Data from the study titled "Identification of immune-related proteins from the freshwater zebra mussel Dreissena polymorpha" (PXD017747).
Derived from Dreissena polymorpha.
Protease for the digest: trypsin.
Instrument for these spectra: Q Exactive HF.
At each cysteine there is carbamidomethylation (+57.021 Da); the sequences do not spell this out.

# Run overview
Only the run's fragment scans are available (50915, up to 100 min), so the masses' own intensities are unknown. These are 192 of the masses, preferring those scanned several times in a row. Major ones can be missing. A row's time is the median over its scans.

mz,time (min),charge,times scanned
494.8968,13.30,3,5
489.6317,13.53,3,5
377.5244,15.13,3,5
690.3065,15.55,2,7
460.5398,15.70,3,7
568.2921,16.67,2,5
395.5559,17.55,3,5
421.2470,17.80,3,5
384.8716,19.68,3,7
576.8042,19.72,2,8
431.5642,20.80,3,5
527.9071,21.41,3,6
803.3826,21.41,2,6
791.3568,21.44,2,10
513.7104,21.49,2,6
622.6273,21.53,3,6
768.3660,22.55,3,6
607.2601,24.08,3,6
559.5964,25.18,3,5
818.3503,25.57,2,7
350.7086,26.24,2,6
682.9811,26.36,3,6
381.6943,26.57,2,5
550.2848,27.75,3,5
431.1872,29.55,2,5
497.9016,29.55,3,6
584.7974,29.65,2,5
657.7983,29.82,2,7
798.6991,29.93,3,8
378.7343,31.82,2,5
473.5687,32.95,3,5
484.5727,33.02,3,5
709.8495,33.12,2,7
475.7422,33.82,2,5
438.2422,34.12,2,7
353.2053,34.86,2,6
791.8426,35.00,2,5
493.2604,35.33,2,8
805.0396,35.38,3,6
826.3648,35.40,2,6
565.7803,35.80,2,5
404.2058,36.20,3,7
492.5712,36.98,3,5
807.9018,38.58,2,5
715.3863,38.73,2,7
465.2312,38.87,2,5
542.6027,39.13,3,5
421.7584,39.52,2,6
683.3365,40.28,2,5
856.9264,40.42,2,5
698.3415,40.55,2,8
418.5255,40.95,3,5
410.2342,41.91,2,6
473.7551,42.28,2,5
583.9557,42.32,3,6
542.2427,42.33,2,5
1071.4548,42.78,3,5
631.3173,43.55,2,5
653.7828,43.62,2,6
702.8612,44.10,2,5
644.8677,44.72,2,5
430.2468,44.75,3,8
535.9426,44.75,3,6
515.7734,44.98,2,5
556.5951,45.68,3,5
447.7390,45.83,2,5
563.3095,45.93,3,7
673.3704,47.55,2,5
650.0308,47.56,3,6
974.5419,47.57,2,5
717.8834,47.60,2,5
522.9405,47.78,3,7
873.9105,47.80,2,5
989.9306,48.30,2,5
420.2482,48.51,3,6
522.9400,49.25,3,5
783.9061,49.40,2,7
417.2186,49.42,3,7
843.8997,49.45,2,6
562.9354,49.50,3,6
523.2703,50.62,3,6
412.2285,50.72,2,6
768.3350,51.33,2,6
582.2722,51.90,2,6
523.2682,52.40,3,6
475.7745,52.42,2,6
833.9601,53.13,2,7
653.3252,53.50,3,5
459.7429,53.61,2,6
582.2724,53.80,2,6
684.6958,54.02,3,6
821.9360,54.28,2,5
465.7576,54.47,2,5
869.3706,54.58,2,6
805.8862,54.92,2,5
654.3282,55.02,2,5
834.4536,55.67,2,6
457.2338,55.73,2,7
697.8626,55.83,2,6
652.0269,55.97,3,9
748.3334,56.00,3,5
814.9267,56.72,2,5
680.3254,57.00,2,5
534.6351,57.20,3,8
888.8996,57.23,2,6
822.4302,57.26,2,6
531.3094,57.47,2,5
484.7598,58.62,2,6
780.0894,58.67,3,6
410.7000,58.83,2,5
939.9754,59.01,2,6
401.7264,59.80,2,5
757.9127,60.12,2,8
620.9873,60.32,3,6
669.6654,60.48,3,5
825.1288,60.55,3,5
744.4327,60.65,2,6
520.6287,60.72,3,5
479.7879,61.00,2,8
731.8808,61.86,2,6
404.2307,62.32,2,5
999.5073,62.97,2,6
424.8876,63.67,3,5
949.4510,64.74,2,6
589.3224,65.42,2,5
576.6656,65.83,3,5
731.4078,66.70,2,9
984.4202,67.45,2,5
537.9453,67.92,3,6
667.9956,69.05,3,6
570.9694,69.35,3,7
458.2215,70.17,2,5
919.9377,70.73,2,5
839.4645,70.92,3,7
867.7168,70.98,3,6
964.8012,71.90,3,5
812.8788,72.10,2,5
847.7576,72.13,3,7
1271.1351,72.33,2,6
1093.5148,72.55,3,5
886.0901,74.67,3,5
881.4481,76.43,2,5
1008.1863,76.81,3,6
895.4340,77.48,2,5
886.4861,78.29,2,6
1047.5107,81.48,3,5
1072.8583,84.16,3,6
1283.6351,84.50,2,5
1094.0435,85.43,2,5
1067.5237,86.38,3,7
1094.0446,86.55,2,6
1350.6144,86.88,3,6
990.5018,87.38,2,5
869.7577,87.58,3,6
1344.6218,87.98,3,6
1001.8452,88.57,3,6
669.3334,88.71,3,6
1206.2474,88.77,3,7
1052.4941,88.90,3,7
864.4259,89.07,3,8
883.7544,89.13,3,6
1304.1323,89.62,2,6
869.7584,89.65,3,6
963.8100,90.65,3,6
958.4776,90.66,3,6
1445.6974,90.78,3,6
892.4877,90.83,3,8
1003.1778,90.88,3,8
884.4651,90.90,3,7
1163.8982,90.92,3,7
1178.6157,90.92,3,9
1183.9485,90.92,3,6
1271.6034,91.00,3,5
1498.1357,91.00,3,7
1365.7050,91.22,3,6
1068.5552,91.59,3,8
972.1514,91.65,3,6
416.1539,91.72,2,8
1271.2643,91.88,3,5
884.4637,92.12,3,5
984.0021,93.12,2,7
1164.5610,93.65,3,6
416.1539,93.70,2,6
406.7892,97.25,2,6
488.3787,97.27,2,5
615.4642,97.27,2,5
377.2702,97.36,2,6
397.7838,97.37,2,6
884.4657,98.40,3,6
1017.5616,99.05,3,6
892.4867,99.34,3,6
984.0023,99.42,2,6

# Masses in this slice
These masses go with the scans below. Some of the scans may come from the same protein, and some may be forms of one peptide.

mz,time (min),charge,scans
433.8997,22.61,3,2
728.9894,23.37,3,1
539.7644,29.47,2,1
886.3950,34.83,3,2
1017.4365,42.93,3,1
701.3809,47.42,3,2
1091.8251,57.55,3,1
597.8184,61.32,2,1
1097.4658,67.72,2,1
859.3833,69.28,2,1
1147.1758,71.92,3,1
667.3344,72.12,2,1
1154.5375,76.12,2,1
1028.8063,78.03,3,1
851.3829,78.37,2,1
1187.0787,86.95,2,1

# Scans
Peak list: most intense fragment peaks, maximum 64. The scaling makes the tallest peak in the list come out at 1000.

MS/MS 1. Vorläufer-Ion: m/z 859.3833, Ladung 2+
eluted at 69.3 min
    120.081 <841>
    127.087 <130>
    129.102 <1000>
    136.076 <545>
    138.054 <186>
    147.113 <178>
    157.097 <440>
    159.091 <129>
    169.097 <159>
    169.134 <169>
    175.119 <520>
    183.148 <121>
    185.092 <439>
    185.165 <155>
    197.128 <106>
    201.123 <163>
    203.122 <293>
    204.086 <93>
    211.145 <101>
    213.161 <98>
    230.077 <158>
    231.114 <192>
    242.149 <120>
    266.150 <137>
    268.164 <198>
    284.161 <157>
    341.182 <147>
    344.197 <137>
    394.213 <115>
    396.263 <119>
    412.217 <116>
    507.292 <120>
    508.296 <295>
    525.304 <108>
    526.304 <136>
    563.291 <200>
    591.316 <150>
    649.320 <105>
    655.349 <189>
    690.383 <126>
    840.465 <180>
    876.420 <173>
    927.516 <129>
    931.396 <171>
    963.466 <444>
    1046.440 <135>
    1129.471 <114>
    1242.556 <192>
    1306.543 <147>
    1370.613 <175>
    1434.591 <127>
Ion assignments: imm(F) at 120.081 | y1-H2O at 129.102 | imm(Y) at 136.076 | y1 at 147.113 | a2 at 157.097 | b2 at 185.092 | int GAL at 242.149 | b3-H2O at 266.150 | b3 at 284.161 | b4 at 341.182 | b5 at 412.217 | b6-H2O at 507.292 | b6 at 525.304 | y7 at 931.396 | y10 at 1306.543 | y12-CH4SO at 1370.613 | y12 at 1434.591
Proposed peptide: SPVGALM[+15.9949]DYACNFEK, probability 0.75

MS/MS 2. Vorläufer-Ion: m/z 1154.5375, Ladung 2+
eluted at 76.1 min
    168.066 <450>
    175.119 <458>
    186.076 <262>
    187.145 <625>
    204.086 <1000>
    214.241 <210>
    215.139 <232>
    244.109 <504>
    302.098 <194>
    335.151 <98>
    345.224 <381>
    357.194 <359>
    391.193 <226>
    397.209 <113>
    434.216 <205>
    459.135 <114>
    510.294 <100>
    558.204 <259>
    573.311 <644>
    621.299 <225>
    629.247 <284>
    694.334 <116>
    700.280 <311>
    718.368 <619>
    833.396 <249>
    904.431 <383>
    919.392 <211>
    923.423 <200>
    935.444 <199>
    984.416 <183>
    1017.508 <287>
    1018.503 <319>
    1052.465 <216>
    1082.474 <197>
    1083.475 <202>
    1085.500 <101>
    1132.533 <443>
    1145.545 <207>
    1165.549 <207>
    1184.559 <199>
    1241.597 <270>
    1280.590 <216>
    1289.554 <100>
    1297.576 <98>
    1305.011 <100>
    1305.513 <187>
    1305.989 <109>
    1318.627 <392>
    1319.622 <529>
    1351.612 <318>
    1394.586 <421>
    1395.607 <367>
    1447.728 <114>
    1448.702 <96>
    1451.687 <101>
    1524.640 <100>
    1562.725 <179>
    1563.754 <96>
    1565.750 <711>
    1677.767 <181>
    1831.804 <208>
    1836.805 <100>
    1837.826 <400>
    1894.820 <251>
Ion assignments: y1 at 175.119 | b2 at 244.109 | y2 at 335.151 | b3 at 357.194 | y3 at 434.216 | y6 at 718.368 | y7 at 833.396 | y8 at 904.431 | y9 at 1017.508 | y9 isotope at 1018.503 | y10 at 1132.533 | b10 at 1289.554 | y11 at 1318.627 | y11 isotope at 1319.622 | y15 at 1836.805
Proposed peptide: WGIICDDKWDIADANVVCR with an M+2 precursor, probability 0.99
Protein: SRCR domain-containing protein (DPMN_026700, A0A9D4LT44)

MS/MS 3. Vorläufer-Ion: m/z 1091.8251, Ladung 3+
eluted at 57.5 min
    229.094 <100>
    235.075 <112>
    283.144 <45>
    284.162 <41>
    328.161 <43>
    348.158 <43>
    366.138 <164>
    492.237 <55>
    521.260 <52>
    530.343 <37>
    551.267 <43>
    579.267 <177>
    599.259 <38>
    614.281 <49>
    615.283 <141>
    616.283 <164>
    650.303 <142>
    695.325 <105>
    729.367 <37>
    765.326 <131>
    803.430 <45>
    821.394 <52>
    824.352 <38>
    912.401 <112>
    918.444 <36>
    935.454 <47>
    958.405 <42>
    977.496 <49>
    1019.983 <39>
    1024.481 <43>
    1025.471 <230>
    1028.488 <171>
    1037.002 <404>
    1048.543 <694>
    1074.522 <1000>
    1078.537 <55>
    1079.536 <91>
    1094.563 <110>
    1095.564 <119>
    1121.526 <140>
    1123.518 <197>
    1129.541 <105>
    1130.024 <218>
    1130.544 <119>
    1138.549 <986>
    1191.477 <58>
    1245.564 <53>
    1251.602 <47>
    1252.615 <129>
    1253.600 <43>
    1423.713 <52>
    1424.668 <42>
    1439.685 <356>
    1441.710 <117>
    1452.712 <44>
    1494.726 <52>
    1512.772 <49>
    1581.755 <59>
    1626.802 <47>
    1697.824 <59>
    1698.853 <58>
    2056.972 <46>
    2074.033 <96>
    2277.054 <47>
Ion assignments: no assignments
Proposed peptide: no reliable match

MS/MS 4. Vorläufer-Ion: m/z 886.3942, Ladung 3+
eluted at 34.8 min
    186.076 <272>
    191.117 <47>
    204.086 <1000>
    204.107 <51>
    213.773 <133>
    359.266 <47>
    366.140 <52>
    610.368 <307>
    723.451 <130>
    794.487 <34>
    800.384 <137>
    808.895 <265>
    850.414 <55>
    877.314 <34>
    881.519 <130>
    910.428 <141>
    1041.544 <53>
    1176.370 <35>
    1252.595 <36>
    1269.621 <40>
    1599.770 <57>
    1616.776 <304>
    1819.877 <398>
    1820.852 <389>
Ion assignments: ox HexNAc-H2O at 186.076 | a2 at 191.117 | ox HexNAc at 204.086 | y3 at 359.266 | ox HexHexNAc at 366.140 | y6 at 610.368 | y7 at 723.451 | y8 at 794.487 | Y0^2+ at 808.895 | b8-NH3 at 877.314 | y9 at 881.519 | Y1^2+ at 910.428 | y10 at 1041.544 | y12-NH3 at 1252.595 | y12 at 1269.621 | Y0 at 1616.776 | Y1 at 1819.877
Proposed peptide: FAENNCSAIGGHLVK with an N-glycan of about 1038 Da, composition not settled, taking the precursor as the M+2 isotope peak, probability 0.90
Protein: SRCR domain-containing protein (DPMN_026700, A0A9D4LT44)

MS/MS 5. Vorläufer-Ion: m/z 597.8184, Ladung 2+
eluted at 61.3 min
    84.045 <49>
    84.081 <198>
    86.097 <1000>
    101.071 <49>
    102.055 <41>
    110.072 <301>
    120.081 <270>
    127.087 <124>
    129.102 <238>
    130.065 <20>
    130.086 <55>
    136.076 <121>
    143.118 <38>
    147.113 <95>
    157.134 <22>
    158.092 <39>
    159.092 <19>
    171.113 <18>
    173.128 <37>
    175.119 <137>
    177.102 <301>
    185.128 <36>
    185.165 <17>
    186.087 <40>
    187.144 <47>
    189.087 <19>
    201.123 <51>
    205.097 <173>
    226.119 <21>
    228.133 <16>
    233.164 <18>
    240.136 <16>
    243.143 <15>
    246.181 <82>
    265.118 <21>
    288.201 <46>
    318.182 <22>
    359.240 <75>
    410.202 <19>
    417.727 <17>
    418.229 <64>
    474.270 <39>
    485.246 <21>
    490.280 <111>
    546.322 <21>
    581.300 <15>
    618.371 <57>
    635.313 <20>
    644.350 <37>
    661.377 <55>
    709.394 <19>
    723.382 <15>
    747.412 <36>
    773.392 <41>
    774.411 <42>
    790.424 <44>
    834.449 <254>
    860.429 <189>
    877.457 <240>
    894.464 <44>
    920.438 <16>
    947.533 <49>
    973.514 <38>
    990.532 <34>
Ion assignments: imm(E-H2O) at 84.045 | imm(L/I) at 86.097 | imm(E) at 102.055 | imm(F) at 120.081 | int AL-CO at 157.134 | y1-NH3 at 158.092 | int IS-CO at 173.128 | y1 at 175.119 | a2 at 177.102 | int AL at 185.128 | int IS at 201.123 | b2 at 205.097 | y2 at 288.201 | b3 at 318.182 | y3 at 359.240 | y4 at 490.280 | y5-NH3 at 644.350 | y5 at 661.377 | y6-NH3 at 773.392 | y6 at 790.424 | y7-NH3 at 860.429 | y7 at 877.457 | y8-NH3 at 973.514 | y8 at 990.532
Proposed peptide: GFISEK[+43.0058]MALR, probability 0.90
Protein: C-type lectin domain-containing protein (DPMN_100978, A0A9D4LHW8)

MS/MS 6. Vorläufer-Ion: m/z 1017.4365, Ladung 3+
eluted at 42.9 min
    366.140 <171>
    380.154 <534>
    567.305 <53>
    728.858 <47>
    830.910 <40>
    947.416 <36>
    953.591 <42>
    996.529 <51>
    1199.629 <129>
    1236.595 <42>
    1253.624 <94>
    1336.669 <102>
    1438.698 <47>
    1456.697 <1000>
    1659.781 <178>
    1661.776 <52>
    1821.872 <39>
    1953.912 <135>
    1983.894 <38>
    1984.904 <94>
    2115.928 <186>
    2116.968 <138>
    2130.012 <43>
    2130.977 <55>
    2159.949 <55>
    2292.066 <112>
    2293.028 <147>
Ion assignments: no assignments
Proposed peptide: no reliable match

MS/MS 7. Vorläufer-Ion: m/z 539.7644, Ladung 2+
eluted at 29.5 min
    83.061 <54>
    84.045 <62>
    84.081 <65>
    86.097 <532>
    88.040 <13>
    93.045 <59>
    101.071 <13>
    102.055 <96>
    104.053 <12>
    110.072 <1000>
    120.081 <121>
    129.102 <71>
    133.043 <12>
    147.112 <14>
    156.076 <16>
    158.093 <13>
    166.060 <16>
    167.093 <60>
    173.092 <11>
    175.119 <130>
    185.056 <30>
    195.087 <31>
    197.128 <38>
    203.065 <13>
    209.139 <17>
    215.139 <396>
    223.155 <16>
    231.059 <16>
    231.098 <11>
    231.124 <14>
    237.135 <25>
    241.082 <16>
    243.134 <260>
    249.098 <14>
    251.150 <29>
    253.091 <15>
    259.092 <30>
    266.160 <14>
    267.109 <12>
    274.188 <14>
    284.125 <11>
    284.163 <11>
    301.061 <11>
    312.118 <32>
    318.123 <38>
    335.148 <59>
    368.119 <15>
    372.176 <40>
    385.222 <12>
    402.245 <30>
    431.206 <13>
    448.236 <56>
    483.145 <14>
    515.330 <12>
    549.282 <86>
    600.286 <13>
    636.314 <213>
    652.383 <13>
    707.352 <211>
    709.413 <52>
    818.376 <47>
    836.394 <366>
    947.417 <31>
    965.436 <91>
Ion assignments: imm(E-H2O) at 84.045 | imm(K-NH3) at 84.081 | imm(L/I) at 86.097 | imm(Q) at 101.071 | imm(E) at 102.055 | imm(M) at 104.053 | y1-H2O at 129.102 | y1 at 147.112 | a2 at 215.139 | int EE-CO at 231.098 | int EE-H2O at 241.082 | b2 at 243.134 | int EE at 259.092 | b3 at 372.176 | y5 at 707.352 | y6-H2O at 818.376 | y6 at 836.394 | y7-H2O at 947.417 | y7 at 965.436
Proposed peptide: LEEK[+43.0058]NM[+15.9949]QK, probability 0.85
Protein: MICAL-like protein 2 (DPMN_036752, A0A9D4MA04)

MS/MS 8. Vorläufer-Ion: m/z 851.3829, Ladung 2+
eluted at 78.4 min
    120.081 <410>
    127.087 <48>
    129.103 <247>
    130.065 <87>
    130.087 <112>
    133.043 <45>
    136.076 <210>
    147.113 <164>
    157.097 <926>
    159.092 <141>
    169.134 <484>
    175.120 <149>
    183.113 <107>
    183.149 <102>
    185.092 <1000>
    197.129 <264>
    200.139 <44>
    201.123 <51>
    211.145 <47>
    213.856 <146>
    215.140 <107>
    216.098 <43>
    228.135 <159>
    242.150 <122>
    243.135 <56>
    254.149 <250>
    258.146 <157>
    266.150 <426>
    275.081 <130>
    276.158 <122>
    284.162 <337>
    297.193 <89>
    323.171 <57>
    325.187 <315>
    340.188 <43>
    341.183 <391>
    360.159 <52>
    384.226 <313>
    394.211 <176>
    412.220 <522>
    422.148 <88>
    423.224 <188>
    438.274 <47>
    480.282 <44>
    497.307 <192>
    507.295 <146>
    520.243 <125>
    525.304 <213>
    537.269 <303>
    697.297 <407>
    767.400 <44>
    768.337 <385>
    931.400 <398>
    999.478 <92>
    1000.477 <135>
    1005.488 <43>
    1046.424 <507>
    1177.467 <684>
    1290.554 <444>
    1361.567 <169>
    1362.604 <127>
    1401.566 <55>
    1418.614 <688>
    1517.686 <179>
Ion assignments: imm(F) at 120.081 | y1-H2O at 129.103 | y1-NH3 at 130.087 | imm(C(cam)) at 133.043 | imm(Y) at 136.076 | y1 at 147.113 | a2 at 157.097 | int PV-CO at 169.134 | b2 at 185.092 | int PV at 197.129 | int VGA at 228.135 | int GAL at 242.150 | int PVG at 254.149 | y2-H2O at 258.146 | b3-H2O at 266.150 | int CN at 275.081 | y2 at 276.158 | b3 at 284.162 | b4-H2O at 323.171 | int PVGA at 325.187 | b4 at 341.183 | int LMD at 360.159 | a5 at 384.226 | b5-H2O at 394.211 | b5 at 412.220 | int CNF at 422.148 | y3 at 423.224 | int PVGAL at 438.274 | a6 at 497.307 | b6-H2O at 507.295 | y4-NH3 at 520.243 | b6 at 525.304 | y4 at 537.269 | y5 at 697.297 | y6 at 768.337 | y7 at 931.400 | y8 at 1046.424 | y9 at 1177.467 | y10 at 1290.554 | y12 at 1418.614 | y13 at 1517.686
Proposed peptide: SPVGALMDYACNFEK, probability 0.75

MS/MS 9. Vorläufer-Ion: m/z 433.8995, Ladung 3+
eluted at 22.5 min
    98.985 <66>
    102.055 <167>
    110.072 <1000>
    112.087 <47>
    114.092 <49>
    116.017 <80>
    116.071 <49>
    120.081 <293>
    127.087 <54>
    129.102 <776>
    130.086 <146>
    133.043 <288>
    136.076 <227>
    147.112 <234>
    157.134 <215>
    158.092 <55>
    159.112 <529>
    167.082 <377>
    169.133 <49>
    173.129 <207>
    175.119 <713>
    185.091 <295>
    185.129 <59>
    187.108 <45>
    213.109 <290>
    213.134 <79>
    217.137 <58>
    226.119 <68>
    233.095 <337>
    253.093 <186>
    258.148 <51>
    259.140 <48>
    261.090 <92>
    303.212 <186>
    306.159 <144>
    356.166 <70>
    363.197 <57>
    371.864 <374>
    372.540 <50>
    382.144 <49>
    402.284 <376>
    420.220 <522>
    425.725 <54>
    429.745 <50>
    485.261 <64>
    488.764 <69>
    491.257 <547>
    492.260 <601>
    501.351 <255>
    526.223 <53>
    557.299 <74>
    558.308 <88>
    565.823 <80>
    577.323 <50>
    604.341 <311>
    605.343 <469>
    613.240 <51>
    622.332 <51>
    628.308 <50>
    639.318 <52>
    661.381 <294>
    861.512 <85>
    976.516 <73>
Ion assignments: imm(H) at 110.072 | imm(R-NH3) at 112.087 | imm(C(cam)) at 133.043 | y1-NH3 at 158.092 | a2 at 159.112 | y1 at 175.119 | b2 at 187.108 | y2 at 303.212 | b3-H2O at 306.159 | y9^3+ at 371.864 | y3 at 402.284 | y8^2+ at 488.764 | y4 at 501.351 | b5 at 526.223 | y9^2+ at 557.299 | b6 at 639.318 | y5 at 661.381 | y7 at 861.512 | y8 at 976.516
Proposed peptide: SVHDSLCVVKR, probability 0.99
Protein: T-complex protein 1 subunit alpha (DPMN_102628, A0A9D4LJC9)

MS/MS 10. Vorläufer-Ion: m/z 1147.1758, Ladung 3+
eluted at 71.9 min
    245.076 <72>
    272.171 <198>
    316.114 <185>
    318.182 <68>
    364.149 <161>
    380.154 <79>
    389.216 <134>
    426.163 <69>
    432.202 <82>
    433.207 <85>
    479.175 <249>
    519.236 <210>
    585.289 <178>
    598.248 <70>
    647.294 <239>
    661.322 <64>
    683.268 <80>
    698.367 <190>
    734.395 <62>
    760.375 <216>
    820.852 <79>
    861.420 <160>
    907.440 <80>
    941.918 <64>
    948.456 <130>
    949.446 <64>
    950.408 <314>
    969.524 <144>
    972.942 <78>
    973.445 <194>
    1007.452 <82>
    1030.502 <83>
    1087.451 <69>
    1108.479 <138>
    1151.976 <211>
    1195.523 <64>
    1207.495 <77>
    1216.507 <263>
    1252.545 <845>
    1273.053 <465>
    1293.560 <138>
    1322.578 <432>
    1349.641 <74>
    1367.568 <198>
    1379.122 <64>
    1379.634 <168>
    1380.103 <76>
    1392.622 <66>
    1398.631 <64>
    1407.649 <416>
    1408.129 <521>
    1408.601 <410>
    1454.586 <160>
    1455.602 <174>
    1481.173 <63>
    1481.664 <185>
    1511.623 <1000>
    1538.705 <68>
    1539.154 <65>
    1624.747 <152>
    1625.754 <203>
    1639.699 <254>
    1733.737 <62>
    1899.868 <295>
Ion assignments: int ED at 245.076 | y2 at 272.171 | int AED at 316.114 | int FGL at 318.182 | b3 at 364.149 | int PYK at 389.216 | y3 at 432.202 | int DFGL at 433.207 | b4 at 479.175 | y4 at 519.236 | y5 at 647.294 | b6 at 683.268 | y6 at 760.375 | y7 at 861.420 | y17-NH3^2+ at 941.918 | y8 at 948.456 | y17^2+ at 950.408 | y18^2+ at 1007.452 | y19^2+ at 1087.451 | y9 at 1108.479 | y20^2+ at 1151.976 | y10 at 1195.523 | y21-H2O^2+ at 1207.495 | y21^2+ at 1216.507 | y11 at 1252.545 | y22^2+ at 1273.053 | y23^2+ at 1322.578 | y12 at 1367.568 | y24^2+ at 1379.122 | y24^2+ isotope at 1379.634 | y25-H2O^2+ at 1398.631 | y25^2+ at 1407.649 | b12-H2O at 1408.601 | y13 at 1454.586 | y26^2+ at 1481.173 | y26^2+ isotope at 1481.664 | y14 at 1511.623 | y27^2+ at 1538.705 | y15 at 1639.699 | y17 at 1899.868
Proposed peptide: YAEDFGLVLEECNPYKGSDGSCSTLQSCPR, probability 0.90
Protein: Dipeptidyl peptidase 1 (DPMN_120443, A0A9D4JS42)

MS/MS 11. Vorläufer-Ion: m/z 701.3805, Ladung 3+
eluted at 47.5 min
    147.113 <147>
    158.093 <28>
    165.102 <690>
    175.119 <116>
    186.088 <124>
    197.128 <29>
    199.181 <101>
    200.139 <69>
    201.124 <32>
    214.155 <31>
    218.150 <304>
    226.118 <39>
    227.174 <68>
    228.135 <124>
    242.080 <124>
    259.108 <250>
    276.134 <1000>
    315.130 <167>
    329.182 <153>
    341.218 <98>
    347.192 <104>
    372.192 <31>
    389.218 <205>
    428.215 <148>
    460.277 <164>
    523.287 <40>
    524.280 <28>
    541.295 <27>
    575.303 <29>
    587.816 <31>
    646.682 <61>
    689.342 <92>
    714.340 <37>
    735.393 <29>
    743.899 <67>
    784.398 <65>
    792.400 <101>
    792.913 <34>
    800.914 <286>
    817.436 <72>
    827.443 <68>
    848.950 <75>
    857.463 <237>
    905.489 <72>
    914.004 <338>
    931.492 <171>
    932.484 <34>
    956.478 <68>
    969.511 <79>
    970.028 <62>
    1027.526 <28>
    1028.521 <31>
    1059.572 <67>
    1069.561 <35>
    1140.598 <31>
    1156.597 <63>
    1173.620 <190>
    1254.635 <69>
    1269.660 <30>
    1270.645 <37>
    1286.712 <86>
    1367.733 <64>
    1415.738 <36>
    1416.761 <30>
Ion assignments: y1 at 147.113 | int NA-CO at 158.093 | int NA at 186.088 | int LL-CO at 199.181 | int LN-CO at 200.139 | int LL at 227.174 | int LN at 228.135 | b2-NH3 at 259.108 | b2 at 276.134 | int NAE at 315.130 | int LLN at 341.218 | b3-NH3 at 372.192 | b3 at 389.218 | int NK[+70.0419]D at 428.215 | y12-NH3^2+ at 735.393 | y12^2+ at 743.899 | y13-NH3^2+ at 792.400 | y13^2+ at 800.914 | y6 at 817.436 | y14-NH3^2+ at 848.950 | y14^2+ at 857.463 | b15-NH3^2+ at 905.489 | b15^2+ at 914.004 | y7 at 931.492 | b16-H2O^2+ at 969.511 | y8 at 1059.572 | y9-NH3 at 1156.597 | y9 at 1173.620 | y10-NH3 at 1269.660 | y10 at 1286.712 | y11 at 1415.738
Proposed peptide: FQLLNAEINKNK[+70.0419]DDIEK, probability 0.35
Protein: C-type lectin domain-containing protein (DPMN_100978, A0A9D4LHW8), if the peptide is right

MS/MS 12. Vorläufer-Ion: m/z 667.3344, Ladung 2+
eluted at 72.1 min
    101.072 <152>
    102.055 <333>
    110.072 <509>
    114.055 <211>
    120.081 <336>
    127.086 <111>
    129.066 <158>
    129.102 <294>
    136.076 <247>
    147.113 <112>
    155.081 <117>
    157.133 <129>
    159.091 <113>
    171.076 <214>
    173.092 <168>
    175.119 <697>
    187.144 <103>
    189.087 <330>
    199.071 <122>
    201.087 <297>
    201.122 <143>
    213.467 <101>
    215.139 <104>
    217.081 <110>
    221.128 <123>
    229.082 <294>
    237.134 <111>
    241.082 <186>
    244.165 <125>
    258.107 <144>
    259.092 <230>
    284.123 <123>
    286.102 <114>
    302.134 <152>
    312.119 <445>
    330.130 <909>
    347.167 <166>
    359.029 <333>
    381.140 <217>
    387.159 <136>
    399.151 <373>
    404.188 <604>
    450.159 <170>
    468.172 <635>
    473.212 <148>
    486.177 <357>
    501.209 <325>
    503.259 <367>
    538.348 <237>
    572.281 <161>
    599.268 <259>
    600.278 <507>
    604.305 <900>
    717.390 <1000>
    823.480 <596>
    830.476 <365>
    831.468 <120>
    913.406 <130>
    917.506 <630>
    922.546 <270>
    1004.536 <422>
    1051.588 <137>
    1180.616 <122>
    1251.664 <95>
Ion assignments: b1 at 114.055 | int TS-H2O at 171.076 | y1 at 175.119 | int LT-CO at 187.144 | int TS at 189.087 | int DT-H2O at 199.071 | a2 at 201.087 | int SL at 201.122 | int LT at 215.139 | int DT at 217.081 | b2 at 229.082 | a3 at 302.134 | b3-H2O at 312.119 | b3 at 330.130 | y3 at 347.167 | y4-NH3 at 387.159 | b4-H2O at 399.151 | y4 at 404.188 | y5 at 503.259 | b6-H2O at 599.268 | y6 at 604.305 | y7 at 717.390 | y8 at 830.476 | y9 at 917.506 | y10 at 1004.536
Proposed peptide: [+42.0106]-ADTSSLLTVGGDR, probability 0.99
Protein: T-complex protein 1 subunit alpha (DPMN_102628, A0A9D4LJC9)

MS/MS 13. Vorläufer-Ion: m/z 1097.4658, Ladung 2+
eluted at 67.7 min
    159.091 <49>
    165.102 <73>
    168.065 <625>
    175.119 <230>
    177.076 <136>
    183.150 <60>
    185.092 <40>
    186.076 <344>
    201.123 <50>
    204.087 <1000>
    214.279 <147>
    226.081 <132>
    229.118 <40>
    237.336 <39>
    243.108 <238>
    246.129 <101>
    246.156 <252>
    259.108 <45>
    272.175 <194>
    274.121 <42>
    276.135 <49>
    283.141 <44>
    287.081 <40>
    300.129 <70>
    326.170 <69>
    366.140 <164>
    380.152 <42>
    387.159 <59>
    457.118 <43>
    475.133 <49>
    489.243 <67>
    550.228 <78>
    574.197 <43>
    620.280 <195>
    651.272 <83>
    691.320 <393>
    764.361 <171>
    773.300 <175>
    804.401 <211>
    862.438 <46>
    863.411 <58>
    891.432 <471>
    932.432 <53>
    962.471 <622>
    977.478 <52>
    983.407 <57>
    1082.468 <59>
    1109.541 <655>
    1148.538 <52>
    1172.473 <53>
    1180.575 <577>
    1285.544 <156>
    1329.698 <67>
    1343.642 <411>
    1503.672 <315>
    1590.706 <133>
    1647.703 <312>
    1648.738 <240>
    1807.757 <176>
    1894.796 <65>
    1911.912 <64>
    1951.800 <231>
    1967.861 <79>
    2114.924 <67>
Ion assignments: y1 at 175.119 | int SL at 201.123 | b2-NH3 at 226.081 | b2 at 243.108 | y2 at 246.156 | b3 at 300.129 | b4 at 387.159 | y4 at 489.243 | y5 at 620.280 | y6 at 691.320 | y7 at 804.401 | y8 at 891.432 | y9 at 962.471 | y10 at 1109.541 | y11 at 1180.575 | y12 at 1343.642 | y13 at 1503.672 | y14 at 1590.706 | y15 at 1647.703 | y16 at 1807.757 | y17 at 1894.796 | y18 at 1951.800
Proposed peptide: NQGSCGSCYAFASLAMNEAR, probability 0.90
Protein: Dipeptidyl peptidase 1 (DPMN_120443, A0A9D4JS42)

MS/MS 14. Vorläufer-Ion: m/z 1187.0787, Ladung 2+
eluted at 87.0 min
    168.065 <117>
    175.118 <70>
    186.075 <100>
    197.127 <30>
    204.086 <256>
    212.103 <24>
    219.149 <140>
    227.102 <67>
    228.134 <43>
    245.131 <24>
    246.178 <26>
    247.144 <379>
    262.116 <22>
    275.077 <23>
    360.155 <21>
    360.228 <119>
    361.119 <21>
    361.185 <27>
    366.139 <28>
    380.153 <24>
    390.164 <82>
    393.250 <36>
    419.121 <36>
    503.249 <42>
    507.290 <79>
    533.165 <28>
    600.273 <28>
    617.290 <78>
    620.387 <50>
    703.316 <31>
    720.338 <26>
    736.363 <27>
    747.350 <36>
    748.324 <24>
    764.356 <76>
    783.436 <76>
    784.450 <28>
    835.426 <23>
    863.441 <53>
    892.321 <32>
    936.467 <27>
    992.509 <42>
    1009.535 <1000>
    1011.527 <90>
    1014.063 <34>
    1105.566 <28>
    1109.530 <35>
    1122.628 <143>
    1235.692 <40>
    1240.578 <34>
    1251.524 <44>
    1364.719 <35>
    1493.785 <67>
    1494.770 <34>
Ion assignments: a2 at 219.149 | int PE at 227.102 | int LN at 228.134 | int IM at 245.131 | y2 at 246.178 | b2 at 247.144 | int NF at 262.116 | int IMD at 360.155 | b3 at 360.228 | int MDN at 361.119 | int NFV at 361.185 | int PEY at 390.164 | y3 at 393.250 | int CEE at 419.121 | int IPEY at 503.249 | y4 at 507.290 | int NCEE at 533.165 | int PEYLN at 617.290 | y5 at 620.387 | b6-NH3 at 703.316 | b6 at 720.338 | int PEYLNF at 764.356 | y6 at 783.436 | y8-NH3 at 992.509 | y8 at 1009.535 | y9 at 1122.628 | y10 at 1235.692 | b10 at 1251.524 | y11 at 1364.719 | y12 at 1493.785
Proposed peptide: VFIMDNCEELIPEYLNFVK, probability 0.99
Protein: Histidine kinase/HSP90-like ATPase domain-containing protein (DPMN_094843, A0A9D4L5F0)

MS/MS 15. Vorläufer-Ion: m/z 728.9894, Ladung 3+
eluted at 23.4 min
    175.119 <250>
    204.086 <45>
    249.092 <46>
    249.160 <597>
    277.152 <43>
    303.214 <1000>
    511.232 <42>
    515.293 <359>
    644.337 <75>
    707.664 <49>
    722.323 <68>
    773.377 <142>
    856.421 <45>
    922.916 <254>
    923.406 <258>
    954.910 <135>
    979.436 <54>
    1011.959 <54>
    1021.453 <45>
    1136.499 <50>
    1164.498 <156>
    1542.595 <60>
Ion assignments: y1 at 175.119 | int TM[+15.9949] at 249.092 | a2 at 249.160 | b2 at 277.152 | y2 at 303.214 | y8^2+ at 511.232 | y4 at 515.293 | y5 at 644.337 | b5 at 722.323 | y6 at 773.377 | y15^2+ at 954.910 | y8 at 1021.453 | a9 at 1136.499 | b9 at 1164.498
Proposed peptide: YLCERPSEETM[+15.9949]EEPDKR, probability 0.99
Protein: SRCR domain-containing protein (DPMN_026700, A0A9D4LT44)

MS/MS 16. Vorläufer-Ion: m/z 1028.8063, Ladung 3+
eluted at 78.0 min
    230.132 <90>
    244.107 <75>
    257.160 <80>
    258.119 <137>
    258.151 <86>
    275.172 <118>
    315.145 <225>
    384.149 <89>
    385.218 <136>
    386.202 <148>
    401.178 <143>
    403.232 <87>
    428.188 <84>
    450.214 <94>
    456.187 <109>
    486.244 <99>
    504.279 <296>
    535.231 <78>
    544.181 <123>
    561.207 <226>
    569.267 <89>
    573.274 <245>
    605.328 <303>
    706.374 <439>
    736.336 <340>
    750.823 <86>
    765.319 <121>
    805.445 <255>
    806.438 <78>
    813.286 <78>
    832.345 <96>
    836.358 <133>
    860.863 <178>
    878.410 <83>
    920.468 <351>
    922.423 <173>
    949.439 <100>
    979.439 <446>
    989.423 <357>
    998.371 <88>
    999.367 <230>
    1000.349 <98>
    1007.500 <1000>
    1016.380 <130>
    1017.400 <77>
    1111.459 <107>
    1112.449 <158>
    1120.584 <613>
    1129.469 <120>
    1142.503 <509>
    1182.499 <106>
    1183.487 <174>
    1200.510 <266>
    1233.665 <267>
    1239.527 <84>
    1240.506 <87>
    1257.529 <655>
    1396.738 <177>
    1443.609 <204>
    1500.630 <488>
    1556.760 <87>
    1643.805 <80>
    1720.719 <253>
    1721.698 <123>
Ion assignments: int GW at 244.107 | y2-H2O at 257.160 | y2 at 275.172 | b4-NH3 at 384.149 | y3-H2O at 385.218 | y3-NH3 at 386.202 | b4 at 401.178 | y3 at 403.232 | int PDGW at 456.187 | y4 at 504.279 | b5-NH3 at 544.181 | b5 at 561.207 | y5 at 605.328 | y6 at 706.374 | y7 at 805.445 | b8-NH3 at 813.286 | y8 at 920.468 | b9-H2O at 998.371 | b9-NH3 at 999.367 | y9 at 1007.500 | b9 at 1016.380 | b10-H2O at 1111.459 | b10-NH3 at 1112.449 | y10 at 1120.584 | b10 at 1129.469 | b11-H2O at 1182.499 | b11-NH3 at 1183.487 | b11 at 1200.510 | y11 at 1233.665 | b12-H2O at 1239.527 | b12-NH3 at 1240.506 | b12 at 1257.529 | y12 at 1396.738 | y13 at 1556.760 | y14 at 1643.805
Proposed peptide: QNTGCPDGWLAGPSSCYLLSDVTTTQQK, probability 0.99
Protein: SRCR domain-containing protein (DPMN_026700, A0A9D4LT44)

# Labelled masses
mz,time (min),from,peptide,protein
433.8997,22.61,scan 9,SVHDSLCVVKR,T-complex protein 1 subunit alpha (A0A9D4LJC9)
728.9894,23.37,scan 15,YLCERPSEETM[+15.9949]EEPDKR,SRCR domain-containing protein (A0A9D4LT44)
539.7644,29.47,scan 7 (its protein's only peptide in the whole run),LEEK[+43.0058]NM[+15.9949]QK,MICAL-like protein 2 (A0A9D4MA04) (rests on one peptide)
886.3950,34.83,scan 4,"FAENNCSAIGGHLVK with an N-glycan of about 1038 Da, composition not settled, taking the precursor as the M+2 isotope peak",SRCR domain-containing protein (A0A9D4LT44)
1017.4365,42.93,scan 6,unknown,-
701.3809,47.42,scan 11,FQLLNAEINKNK[+70.0419]DDIEK (only a guess),"C-type lectin domain-containing protein (A0A9D4LHW8), if the peptide is right"
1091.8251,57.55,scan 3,unknown,-
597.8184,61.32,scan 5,GFISEK[+43.0058]MALR,C-type lectin domain-containing protein (A0A9D4LHW8)
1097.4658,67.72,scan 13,NQGSCGSCYAFASLAMNEAR,Dipeptidyl peptidase 1 (A0A9D4JS42)
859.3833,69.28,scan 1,SPVGALM[+15.9949]DYACNFEK (uncertain),-
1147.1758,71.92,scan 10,YAEDFGLVLEECNPYKGSDGSCSTLQSCPR,Dipeptidyl peptidase 1 (A0A9D4JS42)
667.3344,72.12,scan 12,[+42.0106]-ADTSSLLTVGGDR,T-complex protein 1 subunit alpha (A0A9D4LJC9)
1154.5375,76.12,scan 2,WGIICDDKWDIADANVVCR with an M+2 precursor,SRCR domain-containing protein (A0A9D4LT44)
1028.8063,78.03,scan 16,QNTGCPDGWLAGPSSCYLLSDVTTTQQK,SRCR domain-containing protein (A0A9D4LT44)
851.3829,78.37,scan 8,SPVGALMDYACNFEK (uncertain),-
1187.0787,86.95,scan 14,VFIMDNCEELIPEYLNFVK,Histidine kinase/HSP90-like ATPase domain-containing protein (A0A9D4L5F0)

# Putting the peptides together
- Scans 2, 4, 15 and 16: 4 peptides of SRCR domain-containing protein (DPMN_026700, A0A9D4LT44). These scans cover residues 67-85, 149-191 and 338-354 of its 371 residues.
- Scans 9 and 12: 2 peptides of T-complex protein 1 subunit alpha (DPMN_102628, A0A9D4LJC9). These scans cover residues 2-14 and 394-404 of its 555 residues.
- Scans 10 and 13: 2 peptides of Dipeptidyl peptidase 1 (DPMN_120443, A0A9D4JS42). These scans cover residues 253-272 and 312-341 of its 466 residues.